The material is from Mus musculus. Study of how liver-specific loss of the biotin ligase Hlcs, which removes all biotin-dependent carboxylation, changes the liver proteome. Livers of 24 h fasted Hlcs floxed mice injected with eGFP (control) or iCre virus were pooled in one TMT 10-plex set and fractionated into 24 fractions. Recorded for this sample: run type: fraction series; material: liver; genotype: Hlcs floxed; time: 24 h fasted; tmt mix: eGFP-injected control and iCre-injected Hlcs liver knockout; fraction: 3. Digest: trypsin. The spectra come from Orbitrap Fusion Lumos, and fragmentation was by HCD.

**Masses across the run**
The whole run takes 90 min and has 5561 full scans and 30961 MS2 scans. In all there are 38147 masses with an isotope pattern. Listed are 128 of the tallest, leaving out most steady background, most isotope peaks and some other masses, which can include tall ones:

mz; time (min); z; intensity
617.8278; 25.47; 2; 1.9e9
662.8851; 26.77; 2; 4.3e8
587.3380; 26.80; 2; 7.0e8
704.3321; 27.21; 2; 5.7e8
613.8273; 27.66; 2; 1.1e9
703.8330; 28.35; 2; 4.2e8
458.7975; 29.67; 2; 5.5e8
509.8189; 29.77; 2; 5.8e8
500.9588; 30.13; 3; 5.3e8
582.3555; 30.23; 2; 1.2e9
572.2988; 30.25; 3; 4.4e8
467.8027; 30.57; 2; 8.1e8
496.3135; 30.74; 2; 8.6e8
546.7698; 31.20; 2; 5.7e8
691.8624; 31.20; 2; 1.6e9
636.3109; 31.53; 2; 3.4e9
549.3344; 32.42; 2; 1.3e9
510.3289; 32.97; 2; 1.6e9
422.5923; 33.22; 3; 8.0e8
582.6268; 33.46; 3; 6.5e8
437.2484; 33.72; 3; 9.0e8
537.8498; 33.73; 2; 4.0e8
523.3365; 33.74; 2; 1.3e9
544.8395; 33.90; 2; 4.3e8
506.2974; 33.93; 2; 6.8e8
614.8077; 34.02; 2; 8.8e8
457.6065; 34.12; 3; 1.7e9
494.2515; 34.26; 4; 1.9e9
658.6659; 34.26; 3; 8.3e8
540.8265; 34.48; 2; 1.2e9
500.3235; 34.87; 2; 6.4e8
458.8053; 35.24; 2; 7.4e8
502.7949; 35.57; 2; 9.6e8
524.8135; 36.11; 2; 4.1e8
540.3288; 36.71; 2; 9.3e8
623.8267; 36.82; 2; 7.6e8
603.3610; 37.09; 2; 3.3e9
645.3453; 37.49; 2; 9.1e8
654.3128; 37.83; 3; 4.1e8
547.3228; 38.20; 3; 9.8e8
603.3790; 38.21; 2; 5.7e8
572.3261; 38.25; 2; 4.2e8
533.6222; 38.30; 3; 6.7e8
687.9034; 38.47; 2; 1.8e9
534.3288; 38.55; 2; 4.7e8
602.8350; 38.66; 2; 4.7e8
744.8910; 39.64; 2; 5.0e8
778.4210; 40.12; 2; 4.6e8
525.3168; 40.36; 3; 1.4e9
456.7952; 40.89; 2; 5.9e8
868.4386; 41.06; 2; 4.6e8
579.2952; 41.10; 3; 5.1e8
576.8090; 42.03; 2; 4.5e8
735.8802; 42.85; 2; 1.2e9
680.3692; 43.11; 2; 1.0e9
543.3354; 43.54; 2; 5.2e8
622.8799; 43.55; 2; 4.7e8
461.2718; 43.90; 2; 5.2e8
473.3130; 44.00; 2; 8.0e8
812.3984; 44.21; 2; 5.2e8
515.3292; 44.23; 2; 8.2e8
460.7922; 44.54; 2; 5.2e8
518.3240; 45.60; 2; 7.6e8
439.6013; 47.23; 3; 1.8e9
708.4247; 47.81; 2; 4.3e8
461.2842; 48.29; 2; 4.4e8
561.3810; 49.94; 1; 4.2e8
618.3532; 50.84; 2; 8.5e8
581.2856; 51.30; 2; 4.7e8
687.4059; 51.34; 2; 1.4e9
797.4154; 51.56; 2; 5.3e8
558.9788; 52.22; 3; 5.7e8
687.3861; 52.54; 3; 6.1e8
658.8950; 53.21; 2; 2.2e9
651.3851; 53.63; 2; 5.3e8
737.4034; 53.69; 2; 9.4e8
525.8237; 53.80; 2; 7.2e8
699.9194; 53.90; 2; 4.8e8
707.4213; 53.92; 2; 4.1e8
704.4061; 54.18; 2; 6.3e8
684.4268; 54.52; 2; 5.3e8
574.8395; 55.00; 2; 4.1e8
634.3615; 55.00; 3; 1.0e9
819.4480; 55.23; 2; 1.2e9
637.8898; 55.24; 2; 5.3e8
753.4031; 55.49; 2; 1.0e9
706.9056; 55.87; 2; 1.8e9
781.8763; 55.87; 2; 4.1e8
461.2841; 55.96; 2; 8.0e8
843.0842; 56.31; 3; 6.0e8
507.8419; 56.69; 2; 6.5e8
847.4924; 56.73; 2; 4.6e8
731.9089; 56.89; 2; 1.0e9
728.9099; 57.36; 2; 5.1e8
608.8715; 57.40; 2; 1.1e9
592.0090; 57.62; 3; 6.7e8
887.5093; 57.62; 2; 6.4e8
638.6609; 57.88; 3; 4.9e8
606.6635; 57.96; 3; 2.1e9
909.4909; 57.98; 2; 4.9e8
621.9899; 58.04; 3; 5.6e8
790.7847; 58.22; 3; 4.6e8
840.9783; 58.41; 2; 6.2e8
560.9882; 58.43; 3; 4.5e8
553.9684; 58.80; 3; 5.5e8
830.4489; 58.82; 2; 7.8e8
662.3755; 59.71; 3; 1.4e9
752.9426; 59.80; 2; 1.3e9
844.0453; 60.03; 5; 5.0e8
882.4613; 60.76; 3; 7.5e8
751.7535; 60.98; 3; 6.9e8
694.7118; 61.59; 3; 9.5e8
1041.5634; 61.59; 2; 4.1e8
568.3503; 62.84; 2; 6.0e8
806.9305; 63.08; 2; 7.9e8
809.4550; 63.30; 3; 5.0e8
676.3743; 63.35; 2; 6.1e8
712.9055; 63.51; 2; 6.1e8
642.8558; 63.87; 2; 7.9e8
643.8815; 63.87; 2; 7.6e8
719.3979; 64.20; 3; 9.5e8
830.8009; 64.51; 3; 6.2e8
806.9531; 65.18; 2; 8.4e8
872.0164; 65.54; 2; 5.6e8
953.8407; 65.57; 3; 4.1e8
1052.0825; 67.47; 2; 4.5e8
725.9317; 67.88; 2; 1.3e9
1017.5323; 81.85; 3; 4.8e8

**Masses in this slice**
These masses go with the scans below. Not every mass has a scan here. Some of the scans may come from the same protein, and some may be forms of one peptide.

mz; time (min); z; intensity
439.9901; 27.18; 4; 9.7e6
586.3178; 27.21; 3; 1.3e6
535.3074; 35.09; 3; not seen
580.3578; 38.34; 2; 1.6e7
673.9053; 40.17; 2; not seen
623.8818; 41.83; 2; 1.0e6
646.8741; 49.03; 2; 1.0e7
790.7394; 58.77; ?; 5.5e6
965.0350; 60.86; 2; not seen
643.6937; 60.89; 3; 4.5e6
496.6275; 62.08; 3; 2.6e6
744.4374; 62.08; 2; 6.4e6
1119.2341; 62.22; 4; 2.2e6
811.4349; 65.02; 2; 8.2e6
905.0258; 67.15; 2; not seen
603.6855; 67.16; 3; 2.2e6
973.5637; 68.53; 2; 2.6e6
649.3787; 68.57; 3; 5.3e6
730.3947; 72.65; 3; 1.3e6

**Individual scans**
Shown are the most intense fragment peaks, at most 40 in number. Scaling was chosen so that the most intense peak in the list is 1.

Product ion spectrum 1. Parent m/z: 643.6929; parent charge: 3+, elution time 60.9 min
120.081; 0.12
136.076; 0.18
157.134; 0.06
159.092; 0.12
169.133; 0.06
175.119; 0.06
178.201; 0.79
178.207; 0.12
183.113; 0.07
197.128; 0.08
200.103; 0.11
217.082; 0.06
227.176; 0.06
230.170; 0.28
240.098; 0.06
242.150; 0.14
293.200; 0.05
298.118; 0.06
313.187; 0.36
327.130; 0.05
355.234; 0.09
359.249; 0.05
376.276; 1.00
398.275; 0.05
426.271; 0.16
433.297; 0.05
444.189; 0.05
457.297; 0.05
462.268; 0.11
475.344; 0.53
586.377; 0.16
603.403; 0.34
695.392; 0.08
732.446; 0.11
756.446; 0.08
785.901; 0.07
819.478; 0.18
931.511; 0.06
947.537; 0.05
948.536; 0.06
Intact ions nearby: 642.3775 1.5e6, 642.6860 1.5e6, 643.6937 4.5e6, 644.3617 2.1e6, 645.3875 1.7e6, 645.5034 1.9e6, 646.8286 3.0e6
Marked peaks: [(376.276, "y1"), (475.344, "y2"), (313.187, "b3"), (603.403, "y3"), (230.170, "intact tag"), (819.478, "y5"), (586.377, "y3-NH3"), (426.271, "b4"), (242.150, "internal QL"), (159.092, "immonium W"), (732.446, "y4"), (200.103, "internal AQ"), (355.234, "internal QLL"), (217.082, "internal SE"), (157.134, "a2"), (227.176, "internal LL"), (948.536, "y6 iso1"), (947.537, "y6"), (444.189, "internal QWE"), (359.249, "y1-NH3"), (398.275, "a4")]
Peptide candidates:
1. IAQLLQWEQSEQVK[+229.1629] (very high, 98%)
Source protein: Apolipoprotein B-100 (Apob, E9Q414)

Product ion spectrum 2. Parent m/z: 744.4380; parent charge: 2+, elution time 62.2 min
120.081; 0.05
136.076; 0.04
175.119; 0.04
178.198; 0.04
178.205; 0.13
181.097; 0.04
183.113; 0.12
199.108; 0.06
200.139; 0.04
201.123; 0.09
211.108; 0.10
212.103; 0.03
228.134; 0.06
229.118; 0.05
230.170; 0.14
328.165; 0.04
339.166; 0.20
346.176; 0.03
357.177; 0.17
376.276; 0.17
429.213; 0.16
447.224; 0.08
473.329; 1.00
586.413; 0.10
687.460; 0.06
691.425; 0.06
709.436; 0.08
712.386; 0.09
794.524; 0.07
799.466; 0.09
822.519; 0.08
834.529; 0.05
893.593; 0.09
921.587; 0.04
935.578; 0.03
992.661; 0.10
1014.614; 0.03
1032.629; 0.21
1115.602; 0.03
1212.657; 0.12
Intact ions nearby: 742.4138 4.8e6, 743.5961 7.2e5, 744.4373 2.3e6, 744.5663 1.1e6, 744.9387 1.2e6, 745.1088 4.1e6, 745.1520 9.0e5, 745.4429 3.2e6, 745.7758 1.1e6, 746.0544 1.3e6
Marked peaks: [(473.329, "y2"), (1032.629, "y7"), (339.166, "b3-H2O"), (376.276, "y1"), (357.177, "b3"), (230.170, "intact tag"), (211.108, "b2-H2O"), (586.413, "y3"), (201.123, "a2"), (447.224, "internal PTFT"), (687.460, "y4"), (199.108, "internal PT"), (228.134, "internal VQ"), (229.118, "b2"), (834.529, "y5"), (120.081, "immonium F"), (200.139, "internal VQ-CO"), (181.097, "internal PT-H2O"), (328.165, "internal PTF-H2O"), (935.578, "y6"), (346.176, "internal PTF"), (1014.614, "y7-H2O")]
Peptide candidates:
1. EVQVPTFTIPK[+229.1629] (very high, 99%)
Source protein: Apolipoprotein B-100 (Apob, E9Q414)

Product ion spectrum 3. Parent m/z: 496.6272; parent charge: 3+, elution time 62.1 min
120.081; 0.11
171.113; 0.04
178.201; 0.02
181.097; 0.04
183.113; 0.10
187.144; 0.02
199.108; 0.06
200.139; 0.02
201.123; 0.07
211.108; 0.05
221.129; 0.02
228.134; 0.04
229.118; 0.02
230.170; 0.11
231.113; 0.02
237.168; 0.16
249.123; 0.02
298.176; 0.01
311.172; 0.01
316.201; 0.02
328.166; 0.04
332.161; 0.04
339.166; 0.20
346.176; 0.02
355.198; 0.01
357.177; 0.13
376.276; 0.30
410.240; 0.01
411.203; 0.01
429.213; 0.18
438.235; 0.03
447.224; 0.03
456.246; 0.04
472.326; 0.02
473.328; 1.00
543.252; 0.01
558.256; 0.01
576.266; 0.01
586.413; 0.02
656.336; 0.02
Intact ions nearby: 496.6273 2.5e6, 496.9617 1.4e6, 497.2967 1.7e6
The same neutral mass as scan 2, in a different charge state and at about the same time. Shared peaks include that scan's b2, b3, y1, y2 and y3.
Marked peaks: [(473.328, "y2"), (376.276, "y1"), (339.166, "b3-H2O"), (237.168, "y2++"), (357.177, "b3"), (230.170, "intact tag"), (120.081, "immonium F"), (201.123, "a2"), (199.108, "internal PT"), (211.108, "b2-H2O"), (228.134, "internal VQ"), (181.097, "internal PT-H2O"), (456.246, "b4"), (328.166, "internal PTF-H2O"), (171.113, "internal PT-CO"), (438.235, "b4-H2O"), (447.224, "internal PTFT"), (231.113, "internal TF-H2O"), (200.139, "internal VQ-CO"), (229.118, "b2"), (346.176, "internal PTF"), (221.129, "internal TF-CO"), (586.413, "y3"), (249.123, "internal TF"), (298.176, "internal VPT")]
Peptide candidates:
1. EVQVPTFTIPK[+229.1629] (very high, 99%)
Source protein: Apolipoprotein B-100 (Apob, E9Q414)

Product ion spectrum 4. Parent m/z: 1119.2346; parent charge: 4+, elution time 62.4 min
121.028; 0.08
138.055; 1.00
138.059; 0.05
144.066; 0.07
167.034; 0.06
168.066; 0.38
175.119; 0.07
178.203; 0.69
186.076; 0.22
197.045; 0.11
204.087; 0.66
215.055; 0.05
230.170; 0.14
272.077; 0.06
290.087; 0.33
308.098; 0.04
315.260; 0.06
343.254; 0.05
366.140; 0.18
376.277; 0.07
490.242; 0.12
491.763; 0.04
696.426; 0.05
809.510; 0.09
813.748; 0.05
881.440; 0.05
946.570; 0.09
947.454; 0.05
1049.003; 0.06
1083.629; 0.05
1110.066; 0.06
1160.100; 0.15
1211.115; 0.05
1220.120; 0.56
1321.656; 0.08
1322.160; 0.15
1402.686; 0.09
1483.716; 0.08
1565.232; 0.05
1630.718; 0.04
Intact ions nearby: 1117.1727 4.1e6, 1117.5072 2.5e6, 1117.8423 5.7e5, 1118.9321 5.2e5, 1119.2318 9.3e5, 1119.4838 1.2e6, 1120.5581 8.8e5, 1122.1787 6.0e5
Marked peaks: [(138.055, "ox HexNAc fragment"), (204.087, "ox HexNAc"), (1220.120, "Y1++"), (168.066, "ox HexNAc-2H2O"), (290.087, "ox NeuGc-H2O"), (186.076, "ox HexNAc-H2O"), (366.140, "ox HexHexNAc"), (1322.160, "Y2++ iso1"), (230.170, "intact tag"), (490.242, "y3"), (1402.686, "Y3++"), (809.510, "b5"), (946.570, "b6"), (1483.716, "Y4++"), (1321.656, "Y2++"), (175.119, "y1"), (144.066, "ox HexNAc fragment"), (315.260, "a1"), (1083.629, "b7"), (696.426, "b4"), (343.254, "b1"), (813.748, "Y1+++"), (947.454, "y15++"), (881.440, "Y2+++"), (308.098, "ox NeuGc")]
Peptide candidates:
1. [+229.1629]-LPQQIHHYLN[+2236.7623]ASDWER selected as M+1 (high, 90%)
Source protein: Apolipoprotein B-100 (Apob, E9Q414)

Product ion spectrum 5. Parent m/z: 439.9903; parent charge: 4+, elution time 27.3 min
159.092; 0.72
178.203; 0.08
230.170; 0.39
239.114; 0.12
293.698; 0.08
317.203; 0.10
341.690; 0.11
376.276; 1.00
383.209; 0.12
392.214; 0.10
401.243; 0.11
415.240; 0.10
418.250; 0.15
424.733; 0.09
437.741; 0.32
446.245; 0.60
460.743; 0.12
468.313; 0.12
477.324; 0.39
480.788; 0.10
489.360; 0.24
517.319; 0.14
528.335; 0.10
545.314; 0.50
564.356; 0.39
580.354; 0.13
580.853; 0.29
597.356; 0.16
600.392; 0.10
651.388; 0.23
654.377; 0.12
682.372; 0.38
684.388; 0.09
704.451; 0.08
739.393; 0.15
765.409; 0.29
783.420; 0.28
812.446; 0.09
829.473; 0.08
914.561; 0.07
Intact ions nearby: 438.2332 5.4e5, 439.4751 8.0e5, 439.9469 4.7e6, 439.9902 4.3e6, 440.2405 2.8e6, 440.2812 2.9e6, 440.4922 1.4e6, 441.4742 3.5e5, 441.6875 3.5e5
Marked peaks: [(376.276, "y1"), (159.092, "immonium W"), (446.245, "b2"), (545.314, "b3"), (477.324, "y2"), (230.170, "intact tag"), (564.356, "y3"), (682.372, "b4"), (765.409, "b5-H2O"), (783.420, "b5"), (651.388, "y4"), (418.250, "a2"), (517.319, "a3"), (239.114, "internal HT"), (460.743, "b6++"), (654.377, "a4"), (383.209, "b5-H2O++"), (341.690, "b4++"), (317.203, "b1"), (392.214, "b5++")]
Peptide candidates:
1. [+229.1629]-SEVHTHWSSTK[+229.1629] (very high, 99%)
Source protein: Apolipoprotein B-100 (Apob, E9Q414)

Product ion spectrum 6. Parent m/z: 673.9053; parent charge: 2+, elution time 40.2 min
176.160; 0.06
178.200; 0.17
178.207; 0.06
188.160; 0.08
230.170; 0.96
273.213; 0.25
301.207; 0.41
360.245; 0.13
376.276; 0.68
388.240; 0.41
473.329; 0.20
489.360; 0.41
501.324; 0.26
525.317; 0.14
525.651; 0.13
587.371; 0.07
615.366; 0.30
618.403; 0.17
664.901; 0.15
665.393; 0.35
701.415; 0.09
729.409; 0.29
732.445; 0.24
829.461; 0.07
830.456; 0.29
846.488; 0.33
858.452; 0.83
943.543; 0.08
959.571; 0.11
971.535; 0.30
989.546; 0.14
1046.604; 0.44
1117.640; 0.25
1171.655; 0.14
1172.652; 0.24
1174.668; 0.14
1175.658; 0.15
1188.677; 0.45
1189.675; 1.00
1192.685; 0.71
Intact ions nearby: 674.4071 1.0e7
Marked peaks: [(230.170, "intact tag"), (858.452, "b6"), (376.276, "y1"), (1046.604, "y7"), (489.360, "y2"), (388.240, "b2"), (301.207, "b1"), (665.393, "precursor-NH3++"), (846.488, "y5"), (971.535, "b7"), (615.366, "b4"), (830.456, "a6"), (729.409, "b5"), (501.324, "b3"), (273.213, "a1"), (732.445, "y4"), (473.329, "a3"), (618.403, "y3"), (664.901, "precursor-H2O++"), (360.245, "a2"), (959.571, "y6"), (701.415, "a5"), (943.543, "a7"), (829.461, "y5-NH3"), (587.371, "a4")]
Peptide candidates:
1. [+229.1629]-ASLNNEIK[+229.1629] (very high, 99%)
Source protein: Apolipoprotein B-100 (Apob, E9Q414)

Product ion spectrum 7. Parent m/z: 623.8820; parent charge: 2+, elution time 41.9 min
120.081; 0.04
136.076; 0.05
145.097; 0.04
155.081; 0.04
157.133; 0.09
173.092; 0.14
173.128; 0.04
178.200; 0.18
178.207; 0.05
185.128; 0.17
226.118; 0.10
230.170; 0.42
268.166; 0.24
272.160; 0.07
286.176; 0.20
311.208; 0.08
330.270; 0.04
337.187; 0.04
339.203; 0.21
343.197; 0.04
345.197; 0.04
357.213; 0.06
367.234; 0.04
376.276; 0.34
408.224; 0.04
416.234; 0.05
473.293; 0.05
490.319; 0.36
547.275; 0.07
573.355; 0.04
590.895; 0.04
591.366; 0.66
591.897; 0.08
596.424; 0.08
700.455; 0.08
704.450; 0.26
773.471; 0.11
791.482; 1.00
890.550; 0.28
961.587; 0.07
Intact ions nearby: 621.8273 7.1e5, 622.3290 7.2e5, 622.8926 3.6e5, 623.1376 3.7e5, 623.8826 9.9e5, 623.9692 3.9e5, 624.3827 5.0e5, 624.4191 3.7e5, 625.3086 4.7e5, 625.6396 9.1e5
Marked peaks: [(791.482, "y5"), (591.366, "y3"), (230.170, "intact tag"), (490.319, "y2"), (376.276, "y1"), (890.550, "y6"), (704.450, "y4"), (268.166, "b3-H2O"), (339.203, "b4-H2O"), (286.176, "b3"), (185.128, "b2"), (173.092, "internal AT"), (773.471, "y5-H2O"), (157.133, "a2"), (961.587, "y7"), (272.160, "internal TAV"), (357.213, "b4"), (473.293, "y2-NH3"), (343.197, "internal ATAV"), (145.097, "internal AT-CO"), (155.081, "internal AT-H2O"), (573.355, "y3-H2O")]
Peptide candidates:
1. LATAVSLTNK[+229.1629] (very high, 99%)
Source protein: Apolipoprotein B-100 (Apob, E9Q414)

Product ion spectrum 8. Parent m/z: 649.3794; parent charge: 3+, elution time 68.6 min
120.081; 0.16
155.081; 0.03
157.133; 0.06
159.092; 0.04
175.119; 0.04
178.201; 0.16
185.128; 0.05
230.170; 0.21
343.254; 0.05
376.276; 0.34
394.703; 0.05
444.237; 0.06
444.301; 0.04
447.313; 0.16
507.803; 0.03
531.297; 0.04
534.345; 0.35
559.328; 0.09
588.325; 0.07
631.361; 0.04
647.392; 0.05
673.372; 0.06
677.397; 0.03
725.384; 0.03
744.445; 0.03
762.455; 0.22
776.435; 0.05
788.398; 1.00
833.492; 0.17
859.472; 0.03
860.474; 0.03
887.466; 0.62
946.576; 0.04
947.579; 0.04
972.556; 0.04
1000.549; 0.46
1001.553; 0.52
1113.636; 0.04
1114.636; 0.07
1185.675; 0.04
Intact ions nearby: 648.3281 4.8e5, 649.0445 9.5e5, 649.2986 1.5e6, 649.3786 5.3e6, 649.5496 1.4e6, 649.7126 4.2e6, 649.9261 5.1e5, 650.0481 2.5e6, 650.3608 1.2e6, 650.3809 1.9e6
Marked peaks: [(788.398, "b5"), (887.466, "b6"), (1001.553, "b7 iso1"), (1000.549, "b7"), (534.345, "y3"), (376.276, "y1"), (762.455, "y5"), (230.170, "intact tag"), (833.492, "y6"), (447.313, "y2"), (559.328, "b3"), (157.133, "internal IA-CO"), (673.372, "b4"), (185.128, "internal IA"), (343.254, "b1"), (1113.636, "b8"), (947.579, "y7 iso1"), (972.556, "a7"), (444.301, "b2"), (631.361, "y4-H2O"), (946.576, "y7"), (860.474, "a6 iso1"), (859.472, "a6"), (744.445, "y5-H2O")]
Peptide candidates:
1. [+229.1629]-ITDNDVLIAIDSAK[+229.1629] (very high, 99%)
Source protein: Apolipoprotein B-100 (Apob, E9Q414)

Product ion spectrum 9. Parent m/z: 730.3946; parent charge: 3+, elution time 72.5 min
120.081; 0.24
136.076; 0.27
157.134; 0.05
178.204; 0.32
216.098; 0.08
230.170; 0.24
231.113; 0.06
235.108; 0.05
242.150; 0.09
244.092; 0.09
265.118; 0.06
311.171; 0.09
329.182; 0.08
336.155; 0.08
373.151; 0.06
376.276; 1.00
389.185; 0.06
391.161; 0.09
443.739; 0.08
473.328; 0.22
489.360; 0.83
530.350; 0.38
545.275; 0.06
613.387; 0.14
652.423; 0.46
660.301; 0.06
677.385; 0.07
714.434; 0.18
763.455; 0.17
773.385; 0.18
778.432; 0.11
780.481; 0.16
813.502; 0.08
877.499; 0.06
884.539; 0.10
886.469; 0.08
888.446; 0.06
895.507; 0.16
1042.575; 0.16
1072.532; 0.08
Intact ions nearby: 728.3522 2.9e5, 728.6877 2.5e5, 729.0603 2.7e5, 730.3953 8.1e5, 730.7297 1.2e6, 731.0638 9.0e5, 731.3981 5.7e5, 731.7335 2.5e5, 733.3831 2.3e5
Marked peaks: [(376.276, "y1"), (489.360, "y2"), (652.423, "y3"), (136.076, "immonium Y"), (230.170, "intact tag"), (120.081, "immonium F"), (763.455, "y4-NH3"), (780.481, "y4"), (1042.575, "y6"), (895.507, "y5"), (242.150, "internal QL"), (244.092, "internal DQ"), (391.161, "internal QFD"), (311.171, "b3-H2O"), (329.182, "b3"), (216.098, "internal SQ"), (336.155, "internal TYA"), (877.499, "y5-H2O"), (265.118, "internal TY"), (888.446, "b8-H2O"), (235.108, "internal YA")]
Peptide candidates:
1. LSQLETYAIQFDQYIK[+229.1629] (high, 90%)
Source protein: Apolipoprotein B-100 (Apob, E9Q414)

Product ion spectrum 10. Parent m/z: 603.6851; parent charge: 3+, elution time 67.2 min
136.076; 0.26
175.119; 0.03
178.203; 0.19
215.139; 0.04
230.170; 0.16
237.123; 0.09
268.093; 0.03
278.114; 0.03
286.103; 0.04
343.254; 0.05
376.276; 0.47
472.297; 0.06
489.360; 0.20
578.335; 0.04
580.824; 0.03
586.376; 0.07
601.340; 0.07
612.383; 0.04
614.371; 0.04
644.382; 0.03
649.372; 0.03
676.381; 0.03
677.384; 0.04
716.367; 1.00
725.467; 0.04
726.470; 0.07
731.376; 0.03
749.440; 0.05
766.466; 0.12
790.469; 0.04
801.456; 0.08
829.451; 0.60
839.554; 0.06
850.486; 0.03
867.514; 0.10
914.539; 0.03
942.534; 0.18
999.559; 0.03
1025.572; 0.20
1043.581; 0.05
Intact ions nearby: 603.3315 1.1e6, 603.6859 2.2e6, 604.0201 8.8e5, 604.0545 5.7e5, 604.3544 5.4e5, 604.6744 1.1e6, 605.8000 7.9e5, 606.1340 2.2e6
Marked peaks: [(716.367, "b4"), (829.451, "b5"), (376.276, "y1"), (136.076, "immonium Y"), (1025.572, "b7-H2O"), (489.360, "y2"), (942.534, "b6"), (230.170, "intact tag"), (766.466, "y4"), (867.514, "y5"), (801.456, "a5"), (586.376, "y3-NH3"), (601.340, "b3"), (472.297, "b2"), (1043.581, "b7"), (343.254, "b1"), (749.440, "y4-NH3"), (215.139, "internal LT"), (278.114, "internal YN"), (850.486, "y5-NH3"), (914.539, "a6")]
Peptide candidates:
1. [+229.1629]-IEEDLLTYNIK[+229.1629] (very high, 99%)
Source protein: Apolipoprotein B-100 (Apob, E9Q414)

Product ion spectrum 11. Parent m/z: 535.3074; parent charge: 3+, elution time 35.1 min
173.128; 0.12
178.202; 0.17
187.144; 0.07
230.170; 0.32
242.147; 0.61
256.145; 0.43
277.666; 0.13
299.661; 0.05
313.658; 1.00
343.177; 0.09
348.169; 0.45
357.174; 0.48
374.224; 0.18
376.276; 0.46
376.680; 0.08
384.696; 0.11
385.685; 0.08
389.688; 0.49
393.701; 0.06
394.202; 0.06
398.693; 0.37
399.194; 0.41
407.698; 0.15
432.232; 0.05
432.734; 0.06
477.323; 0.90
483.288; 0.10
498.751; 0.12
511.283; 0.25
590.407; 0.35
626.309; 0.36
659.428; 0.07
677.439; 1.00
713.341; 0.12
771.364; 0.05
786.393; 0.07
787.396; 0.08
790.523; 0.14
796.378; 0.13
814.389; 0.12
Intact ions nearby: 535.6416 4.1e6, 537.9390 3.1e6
Marked peaks: [(313.658, "b4++"), (677.439, "y4"), (477.323, "y2"), (357.174, "b5++"), (376.276, "y1"), (348.169, "b5-H2O++"), (256.145, "b3++"), (398.693, "b6-H2O++"), (626.309, "b4"), (590.407, "y3"), (230.170, "intact tag"), (511.283, "b3"), (374.224, "b2"), (407.698, "b6++"), (790.523, "y5"), (796.378, "b6-H2O"), (814.389, "b6"), (498.751, "b8-H2O++"), (713.341, "b5"), (483.288, "a3"), (786.393, "a6"), (659.428, "y4-H2O")]
Peptide candidates:
1. [+229.1629]-GSHDSTISLTK[+229.1629] (very high, 99%)
Source protein: Apolipoprotein B-100 (Apob, E9Q414)

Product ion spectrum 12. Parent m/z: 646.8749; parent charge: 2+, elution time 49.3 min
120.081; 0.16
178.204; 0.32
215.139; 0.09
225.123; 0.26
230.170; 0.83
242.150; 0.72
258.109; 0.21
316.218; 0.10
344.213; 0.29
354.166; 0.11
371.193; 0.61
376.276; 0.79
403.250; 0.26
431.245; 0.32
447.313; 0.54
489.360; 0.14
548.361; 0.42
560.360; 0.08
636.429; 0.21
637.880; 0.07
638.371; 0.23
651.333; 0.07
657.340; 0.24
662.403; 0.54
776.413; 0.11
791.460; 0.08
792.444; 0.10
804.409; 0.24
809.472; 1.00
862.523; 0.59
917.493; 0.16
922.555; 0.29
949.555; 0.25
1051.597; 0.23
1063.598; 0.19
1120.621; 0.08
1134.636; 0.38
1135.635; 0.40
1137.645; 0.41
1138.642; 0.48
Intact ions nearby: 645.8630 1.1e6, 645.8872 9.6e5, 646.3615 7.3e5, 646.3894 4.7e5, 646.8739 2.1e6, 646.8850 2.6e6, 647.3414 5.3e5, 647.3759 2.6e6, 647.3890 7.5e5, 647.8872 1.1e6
Marked peaks: [(809.472, "y5"), (230.170, "intact tag"), (376.276, "y1"), (242.150, "b2"), (371.193, "b3"), (662.403, "y4"), (447.313, "y2"), (548.361, "y3"), (922.555, "y6"), (225.123, "b2-NH3"), (1051.597, "y7"), (258.109, "internal QE"), (120.081, "immonium F"), (354.166, "b3-NH3"), (792.444, "y5-NH3"), (791.460, "y5-H2O")]
Peptide candidates:
1. LQEIFNTAK[+229.1629] (very high, 99%)
Source protein: Apolipoprotein B-100 (Apob, E9Q414)

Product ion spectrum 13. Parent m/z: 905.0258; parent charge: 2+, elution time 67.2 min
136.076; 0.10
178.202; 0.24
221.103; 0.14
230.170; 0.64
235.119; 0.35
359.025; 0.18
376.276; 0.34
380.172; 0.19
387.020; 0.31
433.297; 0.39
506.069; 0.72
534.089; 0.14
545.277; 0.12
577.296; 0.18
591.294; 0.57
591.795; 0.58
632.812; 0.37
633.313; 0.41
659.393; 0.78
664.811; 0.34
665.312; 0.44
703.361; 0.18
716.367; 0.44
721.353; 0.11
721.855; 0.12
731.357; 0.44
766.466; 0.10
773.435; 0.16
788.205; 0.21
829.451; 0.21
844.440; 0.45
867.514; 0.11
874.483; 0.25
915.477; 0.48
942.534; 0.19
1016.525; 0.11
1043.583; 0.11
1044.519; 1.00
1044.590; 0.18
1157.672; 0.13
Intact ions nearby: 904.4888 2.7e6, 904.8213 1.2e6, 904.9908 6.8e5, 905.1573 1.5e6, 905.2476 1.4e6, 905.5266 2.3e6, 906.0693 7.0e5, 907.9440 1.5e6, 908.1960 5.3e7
Same neutral mass as scan 10, in a different charge state and at about the same time. Recurring here: that scan's b4, b5, b6, b7, y1, y4 and y5.
Marked peaks: [(230.170, "intact tag"), (716.367, "b4"), (376.276, "y1"), (829.451, "b5"), (942.534, "b6"), (867.514, "y5"), (1043.583, "b7"), (136.076, "immonium Y"), (766.466, "y4")]
Peptide candidates:
1. [+229.1629]-IEEDLLTYNIK[+229.1629] (high, 90%)
Source protein: Apolipoprotein B-100 (Apob, E9Q414)
Apparently also in the isolation window: [+229.1629]-EEGWLAEHM[+15.9949]LILGITNPEGK[+229.1629] (3+), giving y2 433.297, b3 545.277, y4 659.393, b4 731.357, y5 773.435, b5 844.440, y6 874.483, b6 915.477, b7 1044.519, y8 1044.590, y9 1157.672

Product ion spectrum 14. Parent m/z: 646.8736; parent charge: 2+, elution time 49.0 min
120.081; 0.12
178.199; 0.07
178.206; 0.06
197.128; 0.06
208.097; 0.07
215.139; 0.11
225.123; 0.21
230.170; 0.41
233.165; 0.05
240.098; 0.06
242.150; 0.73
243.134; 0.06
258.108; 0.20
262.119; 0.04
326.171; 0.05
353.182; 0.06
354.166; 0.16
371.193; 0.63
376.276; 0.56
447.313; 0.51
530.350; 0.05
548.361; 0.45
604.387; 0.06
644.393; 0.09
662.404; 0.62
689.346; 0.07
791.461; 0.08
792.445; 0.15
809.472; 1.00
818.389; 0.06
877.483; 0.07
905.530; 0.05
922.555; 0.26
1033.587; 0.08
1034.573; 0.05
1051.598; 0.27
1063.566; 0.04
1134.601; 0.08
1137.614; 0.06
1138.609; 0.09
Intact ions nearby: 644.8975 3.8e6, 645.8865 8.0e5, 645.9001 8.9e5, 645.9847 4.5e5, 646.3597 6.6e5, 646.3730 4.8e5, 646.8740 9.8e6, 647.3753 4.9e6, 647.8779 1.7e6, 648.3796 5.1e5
The same precursor as scan 12 and at about the same time. Recurring here: scan 12's b3, y1, y2, y3, y4, y5, y6 and y7.
Marked peaks: [(809.472, "y5"), (242.150, "b2"), (371.193, "b3"), (662.404, "y4"), (376.276, "y1"), (447.313, "y2"), (548.361, "y3"), (230.170, "intact tag"), (1051.598, "y7"), (922.555, "y6"), (225.123, "b2-NH3"), (258.108, "internal QE"), (354.166, "b3-NH3"), (792.445, "y5-NH3"), (120.081, "immonium F"), (215.139, "internal EI-CO"), (644.393, "y4-H2O"), (1033.587, "y7-H2O"), (791.461, "y5-H2O"), (243.134, "internal EI"), (353.182, "b3-H2O"), (240.098, "internal QE-H2O"), (905.530, "y6-NH3"), (1034.573, "y7-NH3"), (530.350, "y3-H2O"), (262.119, "internal FN")]
Peptide candidates:
1. LQEIFNTAK[+229.1629] (very high, 99%)
Source protein: Apolipoprotein B-100 (Apob, E9Q414)

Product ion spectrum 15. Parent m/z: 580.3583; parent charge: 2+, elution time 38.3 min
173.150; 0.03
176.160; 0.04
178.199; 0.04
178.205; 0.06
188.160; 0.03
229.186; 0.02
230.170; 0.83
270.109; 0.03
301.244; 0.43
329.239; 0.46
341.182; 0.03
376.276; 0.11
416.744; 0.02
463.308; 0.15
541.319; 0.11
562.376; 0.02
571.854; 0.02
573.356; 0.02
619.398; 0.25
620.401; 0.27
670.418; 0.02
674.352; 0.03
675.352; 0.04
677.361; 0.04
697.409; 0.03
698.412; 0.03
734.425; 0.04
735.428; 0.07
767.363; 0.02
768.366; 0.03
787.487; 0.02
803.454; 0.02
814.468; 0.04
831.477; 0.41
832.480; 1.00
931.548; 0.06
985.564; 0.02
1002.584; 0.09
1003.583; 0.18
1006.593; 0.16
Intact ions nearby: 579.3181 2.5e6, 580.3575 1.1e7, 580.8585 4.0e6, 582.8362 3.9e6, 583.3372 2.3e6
Marked peaks: [(230.170, "intact tag"), (329.239, "b1"), (301.244, "a1"), (831.477, "y6"), (619.398, "y4"), (463.308, "y2"), (541.319, "b3"), (376.276, "y1"), (734.425, "y5"), (270.109, "internal PDG"), (697.409, "b5"), (562.376, "y3")]
Peptide candidates:
1. [+229.1629]-VPDGVSK[+229.1629] (very high, 99%)
Source protein: Apolipoprotein B-100 (Apob, E9Q414)

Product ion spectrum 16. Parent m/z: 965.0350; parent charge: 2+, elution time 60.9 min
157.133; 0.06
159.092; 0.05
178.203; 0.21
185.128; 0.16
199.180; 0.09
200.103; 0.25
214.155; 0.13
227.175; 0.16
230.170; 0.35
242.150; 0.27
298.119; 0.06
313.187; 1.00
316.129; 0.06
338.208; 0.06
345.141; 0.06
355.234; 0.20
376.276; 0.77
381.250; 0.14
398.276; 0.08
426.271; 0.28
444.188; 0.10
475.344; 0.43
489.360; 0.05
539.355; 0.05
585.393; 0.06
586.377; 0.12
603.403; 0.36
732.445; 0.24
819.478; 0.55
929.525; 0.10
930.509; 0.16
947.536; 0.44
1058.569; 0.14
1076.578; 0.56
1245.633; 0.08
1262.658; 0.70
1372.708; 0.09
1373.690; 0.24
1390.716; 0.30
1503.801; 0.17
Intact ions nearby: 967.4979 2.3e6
Same neutral mass as scan 1, at another charge and at about the same time. Recurring here: scan 1's b3, b4, y1, y2, y3, y4, y5 and y6.
Marked peaks: [(313.187, "b3"), (376.276, "y1"), (1262.658, "y8"), (1076.578, "y7"), (819.478, "y5"), (947.536, "y6"), (475.344, "y2"), (603.403, "y3"), (230.170, "intact tag"), (1390.716, "y9"), (426.271, "b4"), (242.150, "internal QL"), (200.103, "internal AQ"), (732.445, "y4"), (1373.690, "y9-NH3"), (355.234, "internal QLL"), (1503.801, "y10"), (185.128, "b2"), (227.175, "internal LL"), (930.509, "y6-NH3"), (1058.569, "y7-H2O"), (214.155, "internal QL-CO"), (586.377, "y3-NH3"), (929.525, "y6-H2O"), (444.188, "internal QWE"), (199.180, "internal LL-CO"), (1372.708, "y9-H2O"), (1245.633, "y8-NH3"), (398.276, "a4"), (298.119, "internal WE-H2O"), (157.133, "a2"), (585.393, "y3-H2O"), (345.141, "internal EQS"), (316.129, "internal WE"), (159.092, "immonium W"), (539.355, "b5")]
Peptide candidates:
1. IAQLLQWEQSEQVK[+229.1629] (very high, 99%)
Source protein: Apolipoprotein B-100 (Apob, E9Q414)

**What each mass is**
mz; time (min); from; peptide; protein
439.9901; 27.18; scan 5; [+229.1629]-SEVHTHWSSTK[+229.1629]; Apob
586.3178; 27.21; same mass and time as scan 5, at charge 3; [+229.1629]-SEVHTHWSSTK[+229.1629]; Apob
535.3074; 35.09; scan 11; [+229.1629]-GSHDSTISLTK[+229.1629]; Apob
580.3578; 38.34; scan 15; [+229.1629]-VPDGVSK[+229.1629]; Apob
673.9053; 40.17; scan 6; [+229.1629]-ASLNNEIK[+229.1629]; Apob
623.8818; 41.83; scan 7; LATAVSLTNK[+229.1629]; Apob
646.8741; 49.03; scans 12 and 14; LQEIFNTAK[+229.1629]; Apob
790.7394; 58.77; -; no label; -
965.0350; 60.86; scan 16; IAQLLQWEQSEQVK[+229.1629]; Apob
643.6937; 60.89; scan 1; IAQLLQWEQSEQVK[+229.1629]; Apob
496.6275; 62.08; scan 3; EVQVPTFTIPK[+229.1629]; Apob
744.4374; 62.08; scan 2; EVQVPTFTIPK[+229.1629]; Apob
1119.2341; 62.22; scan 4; [+229.1629]-LPQQIHHYLN[+2236.7623]ASDWER selected as M+1; Apob
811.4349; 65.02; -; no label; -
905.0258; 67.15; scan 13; [+229.1629]-IEEDLLTYNIK[+229.1629]; Apob
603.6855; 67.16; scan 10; [+229.1629]-IEEDLLTYNIK[+229.1629]; Apob
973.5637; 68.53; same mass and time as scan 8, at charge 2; [+229.1629]-ITDNDVLIAIDSAK[+229.1629]; Apob
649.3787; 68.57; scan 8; [+229.1629]-ITDNDVLIAIDSAK[+229.1629]; Apob
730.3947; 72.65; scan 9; LSQLETYAIQFDQYIK[+229.1629]; Apob

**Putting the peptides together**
- Scans 1, 2, 3, 4, 5, 6, 7, 8, 9, 10, 11, 12, 13, 14, 15 and 16: 12 peptides of Apolipoprotein B-100 (Apob, E9Q414). These scans cover residues 426-434, 577-590, 726-732, 1135-1145, 1334-1344, 2117-2132, 2150-2163, 2170-2185, 2898-2905, 3390-3399, 3403-3413 and 3901-3911 of its 4505 residues.